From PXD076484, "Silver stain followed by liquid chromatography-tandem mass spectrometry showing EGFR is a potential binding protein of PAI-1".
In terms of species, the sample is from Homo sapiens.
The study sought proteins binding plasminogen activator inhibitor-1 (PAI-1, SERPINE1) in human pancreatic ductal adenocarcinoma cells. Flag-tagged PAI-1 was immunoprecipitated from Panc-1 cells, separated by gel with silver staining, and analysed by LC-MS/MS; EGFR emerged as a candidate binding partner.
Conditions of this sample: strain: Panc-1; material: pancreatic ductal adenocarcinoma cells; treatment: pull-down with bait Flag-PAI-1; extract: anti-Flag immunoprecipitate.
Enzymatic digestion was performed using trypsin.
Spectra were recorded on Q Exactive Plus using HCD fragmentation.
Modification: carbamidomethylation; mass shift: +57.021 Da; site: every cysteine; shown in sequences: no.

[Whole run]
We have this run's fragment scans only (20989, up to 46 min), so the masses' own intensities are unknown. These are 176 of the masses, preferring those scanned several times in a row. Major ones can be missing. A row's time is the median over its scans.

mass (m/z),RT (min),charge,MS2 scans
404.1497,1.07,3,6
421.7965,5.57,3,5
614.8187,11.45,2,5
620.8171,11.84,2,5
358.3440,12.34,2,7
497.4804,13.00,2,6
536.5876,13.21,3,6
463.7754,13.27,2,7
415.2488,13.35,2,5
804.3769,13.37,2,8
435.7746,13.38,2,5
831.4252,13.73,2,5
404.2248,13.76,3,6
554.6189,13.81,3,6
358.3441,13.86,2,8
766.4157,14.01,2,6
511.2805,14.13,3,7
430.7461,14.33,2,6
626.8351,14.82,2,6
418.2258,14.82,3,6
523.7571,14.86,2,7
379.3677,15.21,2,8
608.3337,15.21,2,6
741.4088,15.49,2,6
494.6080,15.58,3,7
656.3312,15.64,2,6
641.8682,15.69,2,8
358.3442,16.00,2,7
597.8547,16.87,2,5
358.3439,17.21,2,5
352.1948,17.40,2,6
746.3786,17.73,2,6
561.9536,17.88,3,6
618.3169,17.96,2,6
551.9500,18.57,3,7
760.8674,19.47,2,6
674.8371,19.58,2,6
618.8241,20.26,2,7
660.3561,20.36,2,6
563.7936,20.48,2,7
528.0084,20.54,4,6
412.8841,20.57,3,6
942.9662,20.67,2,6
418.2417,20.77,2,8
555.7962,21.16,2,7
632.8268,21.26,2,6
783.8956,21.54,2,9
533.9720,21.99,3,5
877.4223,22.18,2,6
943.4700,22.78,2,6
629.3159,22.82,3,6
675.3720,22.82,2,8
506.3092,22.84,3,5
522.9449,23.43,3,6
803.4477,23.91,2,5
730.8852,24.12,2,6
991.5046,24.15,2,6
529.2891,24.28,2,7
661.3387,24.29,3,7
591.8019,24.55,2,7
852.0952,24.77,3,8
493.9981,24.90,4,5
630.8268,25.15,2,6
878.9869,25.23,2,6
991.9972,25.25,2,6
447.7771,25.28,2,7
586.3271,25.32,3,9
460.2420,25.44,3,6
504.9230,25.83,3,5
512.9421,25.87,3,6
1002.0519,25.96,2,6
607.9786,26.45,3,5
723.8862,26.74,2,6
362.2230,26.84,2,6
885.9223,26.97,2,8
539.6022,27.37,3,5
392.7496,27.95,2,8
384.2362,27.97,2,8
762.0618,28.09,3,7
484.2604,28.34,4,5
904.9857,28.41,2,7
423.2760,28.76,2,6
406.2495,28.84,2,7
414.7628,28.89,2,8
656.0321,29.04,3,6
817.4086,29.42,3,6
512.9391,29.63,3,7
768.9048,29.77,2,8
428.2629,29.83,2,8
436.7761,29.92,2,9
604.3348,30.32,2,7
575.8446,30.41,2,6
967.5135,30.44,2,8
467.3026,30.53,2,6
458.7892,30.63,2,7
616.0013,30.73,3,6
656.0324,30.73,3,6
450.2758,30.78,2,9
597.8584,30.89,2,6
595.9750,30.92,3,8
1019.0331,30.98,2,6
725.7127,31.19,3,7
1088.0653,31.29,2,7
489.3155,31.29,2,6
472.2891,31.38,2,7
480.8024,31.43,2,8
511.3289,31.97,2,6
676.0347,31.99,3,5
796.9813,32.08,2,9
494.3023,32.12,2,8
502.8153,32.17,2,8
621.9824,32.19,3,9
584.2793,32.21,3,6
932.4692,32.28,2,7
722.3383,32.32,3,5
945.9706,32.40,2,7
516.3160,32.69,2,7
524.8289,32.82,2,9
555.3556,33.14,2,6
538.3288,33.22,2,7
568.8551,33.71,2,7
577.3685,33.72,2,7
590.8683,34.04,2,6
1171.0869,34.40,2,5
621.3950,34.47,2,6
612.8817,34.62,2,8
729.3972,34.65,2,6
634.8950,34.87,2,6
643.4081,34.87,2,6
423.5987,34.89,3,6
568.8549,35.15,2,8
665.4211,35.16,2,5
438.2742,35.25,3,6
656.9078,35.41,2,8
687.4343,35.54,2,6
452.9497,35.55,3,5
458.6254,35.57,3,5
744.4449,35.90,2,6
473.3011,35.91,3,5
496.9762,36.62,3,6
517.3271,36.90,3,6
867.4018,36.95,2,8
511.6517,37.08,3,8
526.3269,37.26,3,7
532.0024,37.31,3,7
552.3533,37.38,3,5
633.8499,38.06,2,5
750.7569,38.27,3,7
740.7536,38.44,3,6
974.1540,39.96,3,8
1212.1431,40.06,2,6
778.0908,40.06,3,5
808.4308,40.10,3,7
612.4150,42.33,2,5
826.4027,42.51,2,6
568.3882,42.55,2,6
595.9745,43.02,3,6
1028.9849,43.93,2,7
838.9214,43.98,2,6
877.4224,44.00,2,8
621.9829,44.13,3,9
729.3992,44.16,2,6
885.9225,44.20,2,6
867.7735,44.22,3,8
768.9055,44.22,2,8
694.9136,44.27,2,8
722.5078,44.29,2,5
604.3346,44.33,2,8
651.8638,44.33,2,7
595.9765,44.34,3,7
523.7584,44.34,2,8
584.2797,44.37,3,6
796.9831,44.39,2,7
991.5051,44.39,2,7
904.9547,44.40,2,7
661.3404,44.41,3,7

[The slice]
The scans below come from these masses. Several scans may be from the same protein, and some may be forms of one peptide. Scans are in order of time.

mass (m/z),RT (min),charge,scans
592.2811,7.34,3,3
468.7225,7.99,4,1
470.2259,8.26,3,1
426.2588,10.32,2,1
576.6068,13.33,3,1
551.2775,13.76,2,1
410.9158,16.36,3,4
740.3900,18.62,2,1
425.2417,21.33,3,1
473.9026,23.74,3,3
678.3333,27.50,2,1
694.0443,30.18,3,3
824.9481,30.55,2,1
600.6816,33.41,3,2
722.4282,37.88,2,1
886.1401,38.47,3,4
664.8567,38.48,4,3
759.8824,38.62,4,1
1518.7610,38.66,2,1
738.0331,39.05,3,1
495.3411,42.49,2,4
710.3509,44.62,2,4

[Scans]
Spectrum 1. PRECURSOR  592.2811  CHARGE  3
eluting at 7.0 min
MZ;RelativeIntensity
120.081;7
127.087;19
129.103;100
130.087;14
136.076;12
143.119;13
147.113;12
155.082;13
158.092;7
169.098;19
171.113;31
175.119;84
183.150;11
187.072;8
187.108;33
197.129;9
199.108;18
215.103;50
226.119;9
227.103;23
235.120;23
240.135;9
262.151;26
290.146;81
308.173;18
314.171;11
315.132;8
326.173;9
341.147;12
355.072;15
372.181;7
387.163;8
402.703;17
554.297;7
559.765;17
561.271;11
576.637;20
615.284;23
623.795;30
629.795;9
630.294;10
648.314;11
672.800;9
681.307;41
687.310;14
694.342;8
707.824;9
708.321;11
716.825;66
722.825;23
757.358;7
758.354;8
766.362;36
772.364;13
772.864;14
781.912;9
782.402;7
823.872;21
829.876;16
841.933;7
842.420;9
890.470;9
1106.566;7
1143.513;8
Top candidate: no reliable match

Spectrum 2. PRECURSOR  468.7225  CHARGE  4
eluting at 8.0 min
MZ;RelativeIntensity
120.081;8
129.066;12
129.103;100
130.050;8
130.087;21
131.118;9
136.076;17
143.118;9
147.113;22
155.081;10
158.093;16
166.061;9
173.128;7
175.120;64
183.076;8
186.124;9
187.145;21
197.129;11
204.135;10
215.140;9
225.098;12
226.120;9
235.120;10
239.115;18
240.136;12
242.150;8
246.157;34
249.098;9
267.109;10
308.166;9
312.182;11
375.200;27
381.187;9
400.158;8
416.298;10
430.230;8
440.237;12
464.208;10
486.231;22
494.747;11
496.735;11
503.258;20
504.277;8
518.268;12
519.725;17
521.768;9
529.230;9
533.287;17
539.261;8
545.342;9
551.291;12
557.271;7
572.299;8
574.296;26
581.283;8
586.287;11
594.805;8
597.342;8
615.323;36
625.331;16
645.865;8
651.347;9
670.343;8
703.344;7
Top candidate: HRDM[Oxidation]NEKELEAQEAR
Confidence in the match: almost certain
Annotated peaks:
- 175.120: y1
- 246.157: y2
- 375.200: y3
- 574.296: y5
- 486.231: y4-17
- 503.258: y4
- 519.725: b8-18^2
- 158.093: y1-17
- 267.109: b6^3
- 464.208: b7^2
- 400.158: b6^2
- 703.344: y6
- 557.271: y5-17

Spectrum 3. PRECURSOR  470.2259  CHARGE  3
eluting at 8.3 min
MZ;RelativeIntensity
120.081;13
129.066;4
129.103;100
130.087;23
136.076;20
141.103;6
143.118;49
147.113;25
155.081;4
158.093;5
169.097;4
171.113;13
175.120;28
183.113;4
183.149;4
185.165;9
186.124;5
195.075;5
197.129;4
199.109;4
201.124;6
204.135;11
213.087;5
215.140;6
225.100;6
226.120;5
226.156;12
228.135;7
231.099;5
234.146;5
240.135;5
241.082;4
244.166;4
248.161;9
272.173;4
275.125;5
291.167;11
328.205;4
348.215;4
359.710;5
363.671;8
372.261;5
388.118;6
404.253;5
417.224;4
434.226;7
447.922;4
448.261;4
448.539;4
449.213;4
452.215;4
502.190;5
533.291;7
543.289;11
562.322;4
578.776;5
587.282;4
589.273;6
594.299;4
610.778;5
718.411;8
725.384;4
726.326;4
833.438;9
Top candidate: AVEEM[Oxidation]N[Deamidated]GKEISGK
Confidence in the match: almost certain
Annotated peaks:
- 129.103: y1-18
- 143.118: a2
- 147.113: y1
- 130.087: y1-17
- 171.113: b2
- 291.167: y3
- 204.135: y2
- 833.438: y8
- 718.411: y7
- 533.291: y5
- 186.124: y2-18
- 404.253: y4
- 359.710: y7^2
- 610.778: y11-18^2
- 417.224: y8^2

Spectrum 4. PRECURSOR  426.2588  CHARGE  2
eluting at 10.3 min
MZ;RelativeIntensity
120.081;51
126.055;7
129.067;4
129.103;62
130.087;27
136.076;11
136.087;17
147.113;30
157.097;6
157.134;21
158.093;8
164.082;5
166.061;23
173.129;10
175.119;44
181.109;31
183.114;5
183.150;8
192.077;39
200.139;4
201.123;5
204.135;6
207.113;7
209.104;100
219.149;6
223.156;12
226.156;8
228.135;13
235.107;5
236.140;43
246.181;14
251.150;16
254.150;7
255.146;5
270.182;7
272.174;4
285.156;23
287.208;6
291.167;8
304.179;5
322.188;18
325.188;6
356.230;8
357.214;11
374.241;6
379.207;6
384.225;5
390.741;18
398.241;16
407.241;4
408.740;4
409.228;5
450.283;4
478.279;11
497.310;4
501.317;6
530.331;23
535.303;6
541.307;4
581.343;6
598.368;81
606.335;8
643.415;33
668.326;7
Top candidate: AHLGVQVK
Confidence in the match: almost certain
Annotated peaks:
- 209.104: b2
- 129.103: y1-18
- 643.415: y6
- 181.109: a2
- 147.113: y1
- 130.087: y1-17
- 530.331: y5
- 285.156: GVQ internal
- 390.741: y7^2
- 322.188: b3
- 398.241: LGVQ internal
- 246.181: y2
- 357.214: y3-17
- 478.279: b5
- 356.230: y3-18
- 606.335: b6
- 270.182: LGV internal
- 374.241: y3
- 379.207: b4
- 304.179: b3-18
- 384.225: GVQV internal
- 450.283: a5
- 407.241: HLGV internal

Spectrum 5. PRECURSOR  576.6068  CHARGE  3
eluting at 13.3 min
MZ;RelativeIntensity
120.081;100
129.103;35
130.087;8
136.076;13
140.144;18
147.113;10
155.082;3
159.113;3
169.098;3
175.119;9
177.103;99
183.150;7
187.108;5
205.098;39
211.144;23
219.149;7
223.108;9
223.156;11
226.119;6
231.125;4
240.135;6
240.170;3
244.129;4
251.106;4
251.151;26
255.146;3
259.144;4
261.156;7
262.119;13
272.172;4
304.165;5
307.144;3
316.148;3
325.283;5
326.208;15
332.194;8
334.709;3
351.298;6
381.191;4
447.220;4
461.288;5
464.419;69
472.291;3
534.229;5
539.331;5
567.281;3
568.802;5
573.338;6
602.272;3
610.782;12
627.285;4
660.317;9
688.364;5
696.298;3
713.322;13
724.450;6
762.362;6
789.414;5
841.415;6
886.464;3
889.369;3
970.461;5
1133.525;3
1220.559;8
Top candidate: GFGFVSYEKHEDANK
Confidence in the match: almost certain
Annotated peaks:
- 120.081: imm(F)
- 177.103: a2
- 205.098: b2
- 129.103: y1-18
- 136.076: imm(Y)
- 262.119: b3
- 713.322: y6
- 610.782: y10^2
- 147.113: y1
- 223.108: SY-28 internal
- 660.317: y11^2
- 332.194: y3
- 130.087: y1-17
- 1220.559: y10
- 261.156: y2
- 841.415: y7
- 762.362: y13^2
- 187.108: VS internal
- 304.165: GFV internal
- 970.461: y8
- 447.220: y4
- 251.106: SY internal
- 244.129: y2-17
- 169.098: VS-18 internal
- 696.298: y6-17
- 1133.525: y9
- 159.113: VS-28 internal
- 602.272: y10-17^2
Probable co-eluting peptide: KGEKDIPGLTDTTVPR, charge 3, m/z 576.32; its peaks: y1 175.119, y2 272.172, y4 472.291, y5 573.338, y6 688.364, y7 789.414

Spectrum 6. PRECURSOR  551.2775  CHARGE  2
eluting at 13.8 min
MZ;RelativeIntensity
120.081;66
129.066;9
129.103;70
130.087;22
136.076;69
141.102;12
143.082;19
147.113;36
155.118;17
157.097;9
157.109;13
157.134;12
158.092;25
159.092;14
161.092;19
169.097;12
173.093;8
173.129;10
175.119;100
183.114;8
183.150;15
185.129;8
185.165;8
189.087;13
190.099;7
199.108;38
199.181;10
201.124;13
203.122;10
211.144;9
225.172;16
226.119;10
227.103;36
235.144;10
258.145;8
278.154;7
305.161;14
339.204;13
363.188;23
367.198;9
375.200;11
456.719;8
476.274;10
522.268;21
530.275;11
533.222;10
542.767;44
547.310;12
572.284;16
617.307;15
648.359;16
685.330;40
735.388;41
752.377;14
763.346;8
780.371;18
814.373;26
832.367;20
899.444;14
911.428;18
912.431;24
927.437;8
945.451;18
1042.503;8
Top candidate: RIMESYFR
Confidence in the match: highly likely
Annotated peaks:
- 175.119: y1
- 136.076: imm(Y)
- 120.081: imm(F)
- 542.767: precursor-17^2
- 158.092: y1-17
- 832.367: y6
- 780.371: b6
- 945.451: y7
- 572.284: y4
- 617.307: b5
- 752.377: a6
- 899.444: a7
- 305.161: y2-17
- 157.109: y1-18
- 530.275: b4
- 763.346: b6-17
- 927.437: b7

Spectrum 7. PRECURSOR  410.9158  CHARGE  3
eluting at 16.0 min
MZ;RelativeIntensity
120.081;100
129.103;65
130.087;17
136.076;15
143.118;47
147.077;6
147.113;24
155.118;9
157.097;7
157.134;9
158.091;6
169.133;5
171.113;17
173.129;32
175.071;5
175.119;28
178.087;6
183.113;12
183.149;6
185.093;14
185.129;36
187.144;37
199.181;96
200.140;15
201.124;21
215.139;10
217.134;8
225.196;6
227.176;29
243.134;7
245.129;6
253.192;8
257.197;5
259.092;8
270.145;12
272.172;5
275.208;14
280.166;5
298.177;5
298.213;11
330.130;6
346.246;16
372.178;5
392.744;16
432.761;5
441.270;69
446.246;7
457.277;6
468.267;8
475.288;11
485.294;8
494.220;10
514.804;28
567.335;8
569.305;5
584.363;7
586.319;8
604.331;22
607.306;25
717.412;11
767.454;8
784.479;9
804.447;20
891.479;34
Top candidate: LIVTSATLDAVK
Confidence in the match: highly likely
Annotated peaks:
- 199.181: a2
- 129.103: y1-18
- 227.176: b2
- 147.113: y1
- 804.447: y8
- 130.087: y1-17
- 717.412: y7

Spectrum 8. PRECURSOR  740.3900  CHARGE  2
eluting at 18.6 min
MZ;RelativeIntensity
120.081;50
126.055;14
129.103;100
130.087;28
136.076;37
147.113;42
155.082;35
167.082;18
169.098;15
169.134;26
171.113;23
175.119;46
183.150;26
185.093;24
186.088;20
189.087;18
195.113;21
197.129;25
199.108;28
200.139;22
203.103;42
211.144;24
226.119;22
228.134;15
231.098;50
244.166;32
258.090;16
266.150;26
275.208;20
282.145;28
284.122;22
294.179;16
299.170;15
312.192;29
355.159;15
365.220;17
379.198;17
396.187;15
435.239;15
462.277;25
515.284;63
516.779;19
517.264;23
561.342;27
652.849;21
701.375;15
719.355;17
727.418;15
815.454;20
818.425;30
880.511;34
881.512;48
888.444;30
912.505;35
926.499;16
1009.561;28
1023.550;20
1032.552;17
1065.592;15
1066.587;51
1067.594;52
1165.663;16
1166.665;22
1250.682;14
Top candidate: QGLDGPPPTVEELK
Confidence in the match: almost certain
Annotated peaks:
- 129.103: y1-18
- 1067.594: y10 iso1
- 1066.587: y10
- 147.113: y1
- 912.505: y8
- 1009.561: y9
- 130.087: y1-17
- 282.145: b3-17
- 186.088: b2
- 815.454: y7
- 299.170: b3
- 701.375: y6-17
- 396.187: b4-18

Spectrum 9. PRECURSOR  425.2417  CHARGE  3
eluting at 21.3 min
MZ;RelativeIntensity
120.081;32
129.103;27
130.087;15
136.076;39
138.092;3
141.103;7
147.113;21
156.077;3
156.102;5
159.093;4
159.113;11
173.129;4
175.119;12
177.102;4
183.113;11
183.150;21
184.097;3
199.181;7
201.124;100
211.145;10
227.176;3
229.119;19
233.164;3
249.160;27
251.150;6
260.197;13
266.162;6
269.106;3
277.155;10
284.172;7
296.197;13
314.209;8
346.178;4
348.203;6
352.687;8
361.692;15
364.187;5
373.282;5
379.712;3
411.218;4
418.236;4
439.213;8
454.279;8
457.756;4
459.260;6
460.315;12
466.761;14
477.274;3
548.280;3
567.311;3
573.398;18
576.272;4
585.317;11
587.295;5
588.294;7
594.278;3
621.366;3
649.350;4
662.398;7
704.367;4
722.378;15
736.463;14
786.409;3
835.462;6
Top candidate: DLLPLHMGLHK
Confidence in the match: almost certain
Annotated peaks:
- 201.124: a2
- 129.103: y1-18
- 147.113: y1
- 229.119: b2
- 361.692: y6^2
- 130.087: y1-17
- 722.378: y6
- 466.761: y8^2
- 585.317: y5
- 314.209: a3
- 439.213: LHMG internal
- 454.279: y4
- 284.172: y2
- 266.162: y2-18
- 835.462: y7
- 348.203: PLH internal
- 418.236: y7^2
- 649.350: PLHMGL internal

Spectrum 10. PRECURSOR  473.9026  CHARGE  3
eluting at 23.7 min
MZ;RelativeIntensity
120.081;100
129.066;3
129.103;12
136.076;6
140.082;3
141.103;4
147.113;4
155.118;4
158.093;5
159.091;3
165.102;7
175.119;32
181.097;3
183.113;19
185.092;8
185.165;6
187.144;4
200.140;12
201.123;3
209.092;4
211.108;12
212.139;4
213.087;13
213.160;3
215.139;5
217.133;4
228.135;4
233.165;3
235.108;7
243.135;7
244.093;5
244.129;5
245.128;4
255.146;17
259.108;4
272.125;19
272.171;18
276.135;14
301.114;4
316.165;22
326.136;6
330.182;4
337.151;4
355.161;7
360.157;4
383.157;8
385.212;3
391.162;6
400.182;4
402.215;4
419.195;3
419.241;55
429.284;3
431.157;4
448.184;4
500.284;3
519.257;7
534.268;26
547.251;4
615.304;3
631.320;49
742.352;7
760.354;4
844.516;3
Top candidate: ENKKMADEDALR
Confidence in the match: about even
Annotated peaks:
- 631.320: b5
- 175.119: y1
- 316.165: b5^2
- 355.161: b3-17
- 158.093: y1-17
- 244.093: b2
- 500.284: b4

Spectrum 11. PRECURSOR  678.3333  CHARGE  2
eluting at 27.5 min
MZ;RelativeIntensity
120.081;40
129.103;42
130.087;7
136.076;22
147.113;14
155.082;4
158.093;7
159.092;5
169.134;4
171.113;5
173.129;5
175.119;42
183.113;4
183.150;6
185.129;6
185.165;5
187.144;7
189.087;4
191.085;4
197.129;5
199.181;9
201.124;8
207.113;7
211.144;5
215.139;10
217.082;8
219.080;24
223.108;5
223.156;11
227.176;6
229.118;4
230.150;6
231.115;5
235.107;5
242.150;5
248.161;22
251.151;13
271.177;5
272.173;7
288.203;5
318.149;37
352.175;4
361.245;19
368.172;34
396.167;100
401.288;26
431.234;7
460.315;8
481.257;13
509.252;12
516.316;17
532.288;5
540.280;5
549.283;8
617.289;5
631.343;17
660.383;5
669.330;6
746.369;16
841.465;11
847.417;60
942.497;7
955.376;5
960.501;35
Top candidate: [Gln->pyro-Glu]-QFHLTDDDLLR
Confidence in the match: almost certain
Annotated peaks:
- 396.167: b3
- 847.417: y7
- 175.119: y1
- 120.081: imm(F)
- 960.501: y8
- 368.172: a3
- 401.288: y3
- 631.343: y5
- 516.316: y4
- 746.369: y6
- 251.151: HL internal
- 481.257: a4
- 509.252: b4
- 223.156: HL-28 internal
- 215.139: LT internal
- 199.181: LL-28 internal
- 201.124: DL-28 internal
- 549.283: y9^2
- 217.082: TD internal
- 942.497: y8-18
- 187.144: LT-28 internal
- 158.093: y1-17
- 227.176: LL internal
- 669.330: precursor-18^2
- 197.129: LT-18 internal
- 288.203: y2
- 231.115: a2
- 955.376: b8
- 271.177: y2-17
- 540.280: y9-18^2
- 229.118: DL internal
- 189.087: TD-28 internal

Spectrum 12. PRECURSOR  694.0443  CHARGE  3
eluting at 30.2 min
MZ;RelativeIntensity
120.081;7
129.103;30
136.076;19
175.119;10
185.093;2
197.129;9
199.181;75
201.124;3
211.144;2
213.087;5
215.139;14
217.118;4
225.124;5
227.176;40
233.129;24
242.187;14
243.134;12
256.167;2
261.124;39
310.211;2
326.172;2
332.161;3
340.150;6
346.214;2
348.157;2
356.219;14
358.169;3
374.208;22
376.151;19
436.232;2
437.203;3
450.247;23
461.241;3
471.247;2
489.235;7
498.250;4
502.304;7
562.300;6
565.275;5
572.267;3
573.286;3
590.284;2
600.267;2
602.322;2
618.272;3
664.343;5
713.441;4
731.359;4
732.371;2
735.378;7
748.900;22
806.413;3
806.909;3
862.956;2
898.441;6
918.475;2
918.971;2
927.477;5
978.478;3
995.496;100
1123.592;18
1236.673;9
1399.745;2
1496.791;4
Top candidate: LLEIDPYLKPYAVDFQR
Confidence in the match: almost certain
Annotated peaks:
- 995.496: y8
- 199.181: a2
- 227.176: b2
- 261.124: PY internal
- 233.129: PY-28 internal
- 450.247: y3
- 748.900: y12^2
- 374.208: PYL internal
- 136.076: imm(Y)
- 376.151: DPY internal
- 1123.592: y9
- 215.139: LE-28 internal
- 242.187: LK internal
- 356.219: b3
- 243.134: LE internal
- 175.119: y1
- 1236.673: y10
- 489.235: IDPY internal
- 502.304: PYLK internal
- 120.081: imm(F)
- 735.378: y6
- 562.300: y9^2
- 898.441: y7
- 664.343: y5
- 565.275: y4
- 927.477: y15^2
- 213.087: DP internal
- 225.124: LE-18 internal
- 1496.791: y12
- 498.250: y8^2
- 806.909: y13^2 iso1
- 978.478: y8-17
- 806.413: y13^2
- 332.161: PYA internal
- 918.971: y15-17^2
- 471.247: LEID internal
- 862.956: y14^2
- 1399.745: y11
- 185.093: DP-28 internal
- 326.172: IDP internal
- 918.475: y15-18^2

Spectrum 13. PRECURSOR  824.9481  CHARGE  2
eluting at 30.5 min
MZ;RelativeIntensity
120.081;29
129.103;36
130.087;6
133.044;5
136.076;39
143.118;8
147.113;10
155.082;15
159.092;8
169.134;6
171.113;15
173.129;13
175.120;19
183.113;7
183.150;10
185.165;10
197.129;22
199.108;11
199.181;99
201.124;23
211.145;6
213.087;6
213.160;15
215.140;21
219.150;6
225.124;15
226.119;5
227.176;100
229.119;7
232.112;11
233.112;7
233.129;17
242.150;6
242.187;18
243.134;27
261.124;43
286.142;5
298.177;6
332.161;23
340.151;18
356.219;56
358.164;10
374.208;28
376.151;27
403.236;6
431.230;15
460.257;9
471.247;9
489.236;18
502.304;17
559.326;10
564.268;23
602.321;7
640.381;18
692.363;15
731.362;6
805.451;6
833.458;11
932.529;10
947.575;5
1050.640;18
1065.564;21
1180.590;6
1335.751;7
Relative to scan 12, this peptide measures about 431.23 Da lighter. Recurring here: that scan's b2 and b3. Shifted by that mass: that scan's y5 to 233.112 (y2 here), y8 to 564.268 (y5 here), y9 to 692.363 (y6 here), y10 to 805.451 (y7 here), y12 to 1065.564 (y9 here).
Top candidate: LLEIDPYLKPYAVD
Confidence in the match: almost certain
Annotated peaks:
- 227.176: b2
- 199.181: a2
- 356.219: b3
- 136.076: imm(Y)
- 374.208: PYL internal
- 376.151: DPY internal
- 564.268: y5
- 332.161: PYA internal
- 1065.564: y9
- 489.236: IDPY internal
- 340.151: EID-18 internal
- 502.304: PYLK internal
- 692.363: y6
- 431.230: PYAV internal
- 358.164: EID internal
- 471.247: LEID internal
- 460.257: KPYA internal
- 233.112: y2
- 805.451: y7
- 1180.590: y10
- 286.142: y3-18

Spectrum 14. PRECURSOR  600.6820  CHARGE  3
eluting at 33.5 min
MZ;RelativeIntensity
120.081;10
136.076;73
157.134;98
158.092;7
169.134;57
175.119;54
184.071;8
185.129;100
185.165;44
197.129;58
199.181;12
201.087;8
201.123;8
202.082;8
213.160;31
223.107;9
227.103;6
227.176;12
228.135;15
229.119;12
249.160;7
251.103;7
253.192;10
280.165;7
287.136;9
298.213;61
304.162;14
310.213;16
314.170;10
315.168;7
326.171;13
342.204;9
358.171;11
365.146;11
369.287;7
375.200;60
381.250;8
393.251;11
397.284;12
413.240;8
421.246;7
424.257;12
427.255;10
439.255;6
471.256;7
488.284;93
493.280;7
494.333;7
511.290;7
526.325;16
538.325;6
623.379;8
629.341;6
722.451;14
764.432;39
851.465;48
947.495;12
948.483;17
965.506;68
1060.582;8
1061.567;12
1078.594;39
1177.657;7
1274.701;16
Top candidate: ALLVEPVINSYLLAER
Confidence in the match: almost certain
Annotated peaks:
- 185.129: b2
- 157.134: a2
- 488.284: y4
- 136.076: imm(Y)
- 965.506: y8
- 298.213: b3
- 375.200: y3
- 197.129: PV internal
- 169.134: PV-28 internal
- 175.119: y1
- 851.465: y7
- 185.165: LV-28 internal
- 764.432: y6
- 1078.594: y9
- 213.160: LV internal
- 948.483: y8-17
- 526.325: b5
- 310.213: PVI internal
- 228.135: IN internal
- 304.162: y2
- 722.451: b7
- 326.171: VEP internal
- 227.176: LL internal
- 397.284: b4
- 1061.567: y9-17
- 424.257: PVIN internal
- 947.495: y8-18
- 229.119: VE internal
- 199.181: LL-28 internal
- 365.146: NSY internal
- 358.171: y3-17
- 427.255: LLAE internal
- 314.170: LAE internal
- 287.136: y2-17
- 342.204: LVE internal
- 223.107: SY-28 internal
- 202.082: NS internal
- 623.379: b6
- 184.071: NS-18 internal
- 201.087: AE internal
- 1060.582: y9-18
- 201.123: VE-28 internal
- 511.290: PVINS internal
- 471.256: y4-17
- 315.168: INS internal
- 158.092: y1-17
- 369.287: a4
- 251.103: SY internal
- 1177.657: y10
- 227.103: EP internal
- 439.255: LVEP internal
- 629.341: y11-17^2

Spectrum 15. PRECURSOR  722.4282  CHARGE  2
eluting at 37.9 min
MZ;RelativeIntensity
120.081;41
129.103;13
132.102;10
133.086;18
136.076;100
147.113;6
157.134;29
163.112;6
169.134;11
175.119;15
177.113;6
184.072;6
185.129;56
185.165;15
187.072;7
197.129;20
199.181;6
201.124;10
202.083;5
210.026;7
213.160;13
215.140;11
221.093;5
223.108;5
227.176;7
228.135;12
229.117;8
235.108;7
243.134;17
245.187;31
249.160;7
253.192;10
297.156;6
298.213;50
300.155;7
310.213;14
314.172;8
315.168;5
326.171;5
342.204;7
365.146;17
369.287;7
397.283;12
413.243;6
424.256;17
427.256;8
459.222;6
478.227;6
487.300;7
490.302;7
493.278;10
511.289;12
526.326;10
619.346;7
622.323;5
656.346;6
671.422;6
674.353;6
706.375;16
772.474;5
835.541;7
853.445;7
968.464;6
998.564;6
Against scan 14, this peptide measures about 356.18 Da lighter. Recurring here: scan 14's b2, b3, b4 and b5. Moved by the same mass: scan 14's y4 to 132.102 (y1 here).
Top candidate: ALLVEPVINSYLL
Confidence in the match: almost certain
Annotated peaks:
- 136.076: imm(Y)
- 185.129: b2
- 298.213: b3
- 245.187: y2
- 157.134: a2
- 365.146: NSY internal
- 424.256: PVIN internal
- 310.213: PVI internal
- 397.283: b4
- 511.289: PVINS internal
- 526.326: b5
- 132.102: y1
- 342.204: LVE internal
- 227.176: y2-18
- 369.287: a4
- 297.156: INS-18 internal
- 674.353: PVINSY internal
- 315.168: INS internal
- 326.171: VEP internal

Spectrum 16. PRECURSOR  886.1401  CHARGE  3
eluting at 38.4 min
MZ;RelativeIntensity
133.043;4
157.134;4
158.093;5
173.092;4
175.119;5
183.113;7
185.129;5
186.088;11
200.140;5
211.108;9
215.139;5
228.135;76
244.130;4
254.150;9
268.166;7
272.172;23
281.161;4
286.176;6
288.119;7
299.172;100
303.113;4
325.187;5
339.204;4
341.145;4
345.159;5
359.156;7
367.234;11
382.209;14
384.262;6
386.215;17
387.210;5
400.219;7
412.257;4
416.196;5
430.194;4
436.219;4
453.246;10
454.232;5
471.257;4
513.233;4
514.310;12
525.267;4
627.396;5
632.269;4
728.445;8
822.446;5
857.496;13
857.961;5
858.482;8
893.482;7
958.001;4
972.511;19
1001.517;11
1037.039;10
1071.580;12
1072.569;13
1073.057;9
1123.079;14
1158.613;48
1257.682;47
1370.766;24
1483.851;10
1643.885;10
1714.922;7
Top candidate: INALTAASEAACLIVSVDETIKNPR
Confidence in the match: almost certain
Annotated peaks:
- 299.172: b3
- 228.135: b2
- 1158.613: y10
- 1257.682: y11
- 1370.766: y12
- 272.172: y2
- 972.511: y8
- 386.215: y3
- 1123.079: y21^2
- 1071.580: y9
- 514.310: y4
- 186.088: NA internal
- 1001.517: y18^2
- 1483.851: y13
- 1037.039: y19^2
- 1643.885: y14
- 211.108: b2-17
- 728.445: y6
- 268.166: ALT-18 internal
- 893.482: y16^2
- 400.219: NALT internal
- 359.156: AASE internal
- 288.119: ASE internal
- 1714.922: y15
- 384.262: a4
- 286.176: ALT internal
- 158.093: y1-17
- 387.210: CLI internal
- 175.119: y1
- 200.140: a2
- 857.961: y15^2
- 215.139: LT internal
- 822.446: y14^2
- 627.396: y5
- 185.129: AL internal
- 345.159: ACL internal
- 416.196: AACL internal
- 303.113: AAC internal
- 412.257: b4
- 281.161: b3-18
- 173.092: TA internal
- 244.130: TAA internal
- 133.043: imm(C(cam))
- 157.134: AL-28 internal
- 958.001: y17^2

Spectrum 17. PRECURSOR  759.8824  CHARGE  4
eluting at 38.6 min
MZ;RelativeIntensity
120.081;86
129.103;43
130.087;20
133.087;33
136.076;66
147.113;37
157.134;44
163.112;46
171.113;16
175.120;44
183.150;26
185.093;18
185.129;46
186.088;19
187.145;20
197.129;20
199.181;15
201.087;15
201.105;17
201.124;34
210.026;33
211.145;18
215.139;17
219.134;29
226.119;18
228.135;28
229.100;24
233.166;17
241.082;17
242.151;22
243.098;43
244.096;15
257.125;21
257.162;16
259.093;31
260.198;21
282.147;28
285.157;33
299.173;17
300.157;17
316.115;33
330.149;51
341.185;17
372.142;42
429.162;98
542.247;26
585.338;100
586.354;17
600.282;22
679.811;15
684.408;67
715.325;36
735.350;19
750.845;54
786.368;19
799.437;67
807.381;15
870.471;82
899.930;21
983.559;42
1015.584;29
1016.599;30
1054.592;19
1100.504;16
Top candidate: [Acetyl]-AAPMTPAARPEDYEAALNAALADVPELAR
Confidence in the match: highly likely
Annotated peaks:
- 585.338: y5
- 870.471: y8
- 799.437: y7
- 684.408: y6
- 136.076: imm(Y)
- 330.149: PMT internal
- 175.120: y1
- 983.559: y9
- 282.147: b3
- 257.125: NAA internal
- 735.350: b8-18
- 1054.592: y10
- 185.093: b2
- 299.173: ALN internal
- 341.185: TPAA internal
- 300.157: LAD internal

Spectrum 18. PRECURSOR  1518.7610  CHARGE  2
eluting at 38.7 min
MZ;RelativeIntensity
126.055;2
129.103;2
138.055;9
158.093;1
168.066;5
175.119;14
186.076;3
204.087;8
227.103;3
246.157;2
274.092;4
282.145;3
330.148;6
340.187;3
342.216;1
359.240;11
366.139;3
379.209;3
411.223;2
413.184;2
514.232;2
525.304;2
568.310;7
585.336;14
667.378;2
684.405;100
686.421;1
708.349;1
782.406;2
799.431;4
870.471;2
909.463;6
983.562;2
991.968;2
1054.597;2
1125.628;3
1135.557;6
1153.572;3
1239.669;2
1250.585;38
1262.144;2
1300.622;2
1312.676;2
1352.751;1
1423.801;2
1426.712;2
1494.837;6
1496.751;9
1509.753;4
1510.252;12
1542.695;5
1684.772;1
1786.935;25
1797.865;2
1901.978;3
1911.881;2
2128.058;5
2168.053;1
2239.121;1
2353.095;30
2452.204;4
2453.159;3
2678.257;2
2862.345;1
Same neutral mass as scan 17, in a different charge state and at about the same time. The peaks in common include that scan's b3, y1, y5, y6, y7, y8, y9 and y10.
Top candidate: [Acetyl]-AAPMTPAARPEDYEAALNAALADVPELAR
Confidence in the match: almost certain
Annotated peaks:
- 684.405: y6
- 1250.585: b12
- 2353.095: b23
- 1786.935: y17
- 175.119: y1
- 585.336: y5
- 1510.252: precursor-17^2
- 359.240: y3
- 568.310: y5-17
- 909.463: b9
- 330.148: PMT internal
- 1135.557: b11
- 1494.837: y15
- 2128.058: y20
- 1542.695: b14
- 1509.753: precursor-18^2
- 2452.204: b24
- 799.431: y7
- 1901.978: y18
- 227.103: PE internal
- 282.145: b3
- 340.187: PEL internal
- 1125.628: y11
- 991.968: b19^2
- 870.471: y8
- 1426.712: y27^2
- 1262.144: y24^2
- 1054.597: y10
- 514.232: b5
- 782.406: y7-17
- 667.378: y6-17
- 1239.669: y12
- 411.223: PELA internal
- 246.157: y2
- 1911.881: b18
- 413.184: b4
- 1797.865: b17
- 983.562: y9
- 1423.801: y14
- 2678.257: b26
- 1312.676: y25^2
- 342.216: y3-17
- 1352.751: y13
- 158.093: y1-17
- 1684.772: b16

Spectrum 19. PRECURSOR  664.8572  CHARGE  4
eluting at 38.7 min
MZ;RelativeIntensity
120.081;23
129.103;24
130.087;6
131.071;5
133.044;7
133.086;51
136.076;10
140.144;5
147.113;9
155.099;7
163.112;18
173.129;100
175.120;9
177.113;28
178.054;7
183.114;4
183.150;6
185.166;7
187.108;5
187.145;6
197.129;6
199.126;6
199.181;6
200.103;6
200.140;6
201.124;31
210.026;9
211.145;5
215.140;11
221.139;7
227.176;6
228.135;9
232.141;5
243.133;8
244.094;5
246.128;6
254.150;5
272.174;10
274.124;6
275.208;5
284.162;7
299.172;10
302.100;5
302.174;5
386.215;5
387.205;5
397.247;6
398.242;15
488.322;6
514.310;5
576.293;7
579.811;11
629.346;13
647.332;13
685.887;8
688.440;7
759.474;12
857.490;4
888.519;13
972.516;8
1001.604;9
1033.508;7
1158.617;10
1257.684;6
The same neutral mass as scan 16, at another charge and at about the same time. Recurring here: scan 16's b3, y1, y2, y3, y4, y8, y10 and y11.
Top candidate: INALTAASEAACLIVSVDETIKNPR
Confidence in the match: highly likely
Annotated peaks:
- 629.346: y11^2
- 579.811: y10^2
- 299.172: b3
- 1158.617: y10
- 272.174: y2
- 228.135: b2
- 175.120: y1
- 685.887: y12^2
- 972.516: y8
- 133.044: imm(C(cam))
- 1257.684: y11
- 200.140: a2
- 386.215: y3
- 514.310: y4
- 857.490: y7

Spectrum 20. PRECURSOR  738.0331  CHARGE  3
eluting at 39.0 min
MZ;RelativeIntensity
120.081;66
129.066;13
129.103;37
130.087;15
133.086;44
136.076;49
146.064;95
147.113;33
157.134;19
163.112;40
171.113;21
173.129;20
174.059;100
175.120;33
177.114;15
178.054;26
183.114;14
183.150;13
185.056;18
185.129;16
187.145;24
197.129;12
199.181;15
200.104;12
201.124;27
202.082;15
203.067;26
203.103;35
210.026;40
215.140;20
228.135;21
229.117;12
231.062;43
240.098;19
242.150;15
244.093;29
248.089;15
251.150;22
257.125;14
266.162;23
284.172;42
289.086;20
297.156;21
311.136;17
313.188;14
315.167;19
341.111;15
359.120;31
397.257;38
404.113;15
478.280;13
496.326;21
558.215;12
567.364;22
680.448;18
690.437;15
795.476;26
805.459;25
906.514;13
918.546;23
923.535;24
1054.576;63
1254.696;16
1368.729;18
Top candidate: [Acetyl]-MDDQQALNSIMQDLAVLHK
Confidence in the match: almost certain
Annotated peaks:
- 174.059: b1
- 146.064: a1
- 1054.576: y9
- 284.172: y2
- 397.257: y3
- 129.103: y1-18
- 147.113: y1
- 359.120: DDQ internal
- 795.476: y7
- 923.535: y8
- 266.162: y2-18
- 567.364: y5
- 496.326: y4
- 297.156: LNS-18 internal
- 289.086: b2
- 315.167: LNS internal
- 680.448: y6
- 1368.729: y12
- 1254.696: y11
- 404.113: b3
- 130.087: y1-17
- 313.188: QAL internal
- 906.514: y8-17

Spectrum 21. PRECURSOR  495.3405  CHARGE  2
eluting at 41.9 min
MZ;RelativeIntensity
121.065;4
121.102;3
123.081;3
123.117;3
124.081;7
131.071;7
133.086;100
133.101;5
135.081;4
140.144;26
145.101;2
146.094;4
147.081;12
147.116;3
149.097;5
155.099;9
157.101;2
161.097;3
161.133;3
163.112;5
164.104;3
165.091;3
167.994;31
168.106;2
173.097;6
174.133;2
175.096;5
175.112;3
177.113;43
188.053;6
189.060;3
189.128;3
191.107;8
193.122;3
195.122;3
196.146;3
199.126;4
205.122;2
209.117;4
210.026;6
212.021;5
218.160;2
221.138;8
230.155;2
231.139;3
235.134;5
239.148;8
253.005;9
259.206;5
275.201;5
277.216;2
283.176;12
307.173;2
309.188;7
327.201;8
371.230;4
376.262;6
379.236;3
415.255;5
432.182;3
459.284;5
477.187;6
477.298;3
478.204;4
Top candidate: no confident match

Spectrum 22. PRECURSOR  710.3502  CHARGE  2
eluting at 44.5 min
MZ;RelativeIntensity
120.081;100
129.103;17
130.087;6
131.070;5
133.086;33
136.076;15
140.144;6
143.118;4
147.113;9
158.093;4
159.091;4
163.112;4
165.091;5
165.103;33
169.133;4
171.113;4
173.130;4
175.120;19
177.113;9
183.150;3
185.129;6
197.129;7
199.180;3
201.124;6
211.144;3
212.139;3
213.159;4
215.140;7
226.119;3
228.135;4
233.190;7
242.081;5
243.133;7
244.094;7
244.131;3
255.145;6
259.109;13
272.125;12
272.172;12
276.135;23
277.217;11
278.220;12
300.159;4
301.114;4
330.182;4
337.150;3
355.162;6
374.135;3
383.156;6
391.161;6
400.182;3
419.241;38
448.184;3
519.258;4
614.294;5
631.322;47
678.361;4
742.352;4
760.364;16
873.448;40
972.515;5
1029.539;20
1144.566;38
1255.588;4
Top candidate: ENKKMADEDALR
Confidence in the match: highly likely
Annotated peaks:
- 631.322: b5
- 175.120: y1
- 244.094: b2
- 355.162: b3-17
- 614.294: b5-17
- 158.093: y1-17

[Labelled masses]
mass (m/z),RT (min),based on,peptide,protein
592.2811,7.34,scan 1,unknown,-
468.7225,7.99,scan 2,HRDM[Oxidation]NEKELEAQEAR,PAF1
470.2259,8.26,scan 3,AVEEM[Oxidation]N[Deamidated]GKEISGK,PABPC4
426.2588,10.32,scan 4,AHLGVQVK,RPN1
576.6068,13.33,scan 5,GFGFVSYEKHEDANK,PABPC4
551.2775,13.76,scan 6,RIMESYFR,P3H1
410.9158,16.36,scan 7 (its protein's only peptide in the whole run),LIVTSATLDAVK,DHX8 (rests on one peptide)
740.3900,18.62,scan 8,QGLDGPPPTVEELK,TNFAIP2
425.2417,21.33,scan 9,DLLPLHMGLHK,TGM2
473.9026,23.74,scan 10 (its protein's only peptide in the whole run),ENKKMADEDALR (only a guess),"RNF20, if the peptide is right (rests on one peptide)"
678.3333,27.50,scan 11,[Gln->pyro-Glu]-QFHLTDDDLLR,GBE1
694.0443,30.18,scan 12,LLEIDPYLKPYAVDFQR,GBE1
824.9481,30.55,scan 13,LLEIDPYLKPYAVD,GBE1
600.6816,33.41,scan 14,ALLVEPVINSYLLAER,TGM2
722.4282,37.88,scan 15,ALLVEPVINSYLL,TGM2
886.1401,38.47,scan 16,INALTAASEAACLIVSVDETIKNPR,CCT7
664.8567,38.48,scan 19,INALTAASEAACLIVSVDETIKNPR,CCT7
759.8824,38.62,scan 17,[Acetyl]-AAPMTPAARPEDYEAALNAALADVPELAR,GBE1
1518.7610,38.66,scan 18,[Acetyl]-AAPMTPAARPEDYEAALNAALADVPELAR,GBE1
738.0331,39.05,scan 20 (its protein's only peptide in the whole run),[Acetyl]-MDDQQALNSIMQDLAVLHK,MAP3K2 (rests on one peptide)
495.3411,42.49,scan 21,unknown,-
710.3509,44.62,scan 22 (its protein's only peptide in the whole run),ENKKMADEDALR,RNF20 (rests on one peptide)

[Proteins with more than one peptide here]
- Scans 3 and 5: 2 peptides of Polyadenylate-binding protein 4 (PABPC4, Q13310). These scans cover residues 232-259 of its 644 residues.
- Scans 9, 14 and 15: 3 peptides of Protein-glutamine gamma-glutamyltransferase 2 (TGM2, P21980). These scans cover residues 565-580 and 653-663 of its 687 residues.
- Scans 11, 12, 13, 17 and 18: 4 peptides of 1,4-alpha-glucan-branching enzyme (GBE1, Q04446). These scans cover residues 2-47 and 566-576 of its 702 residues.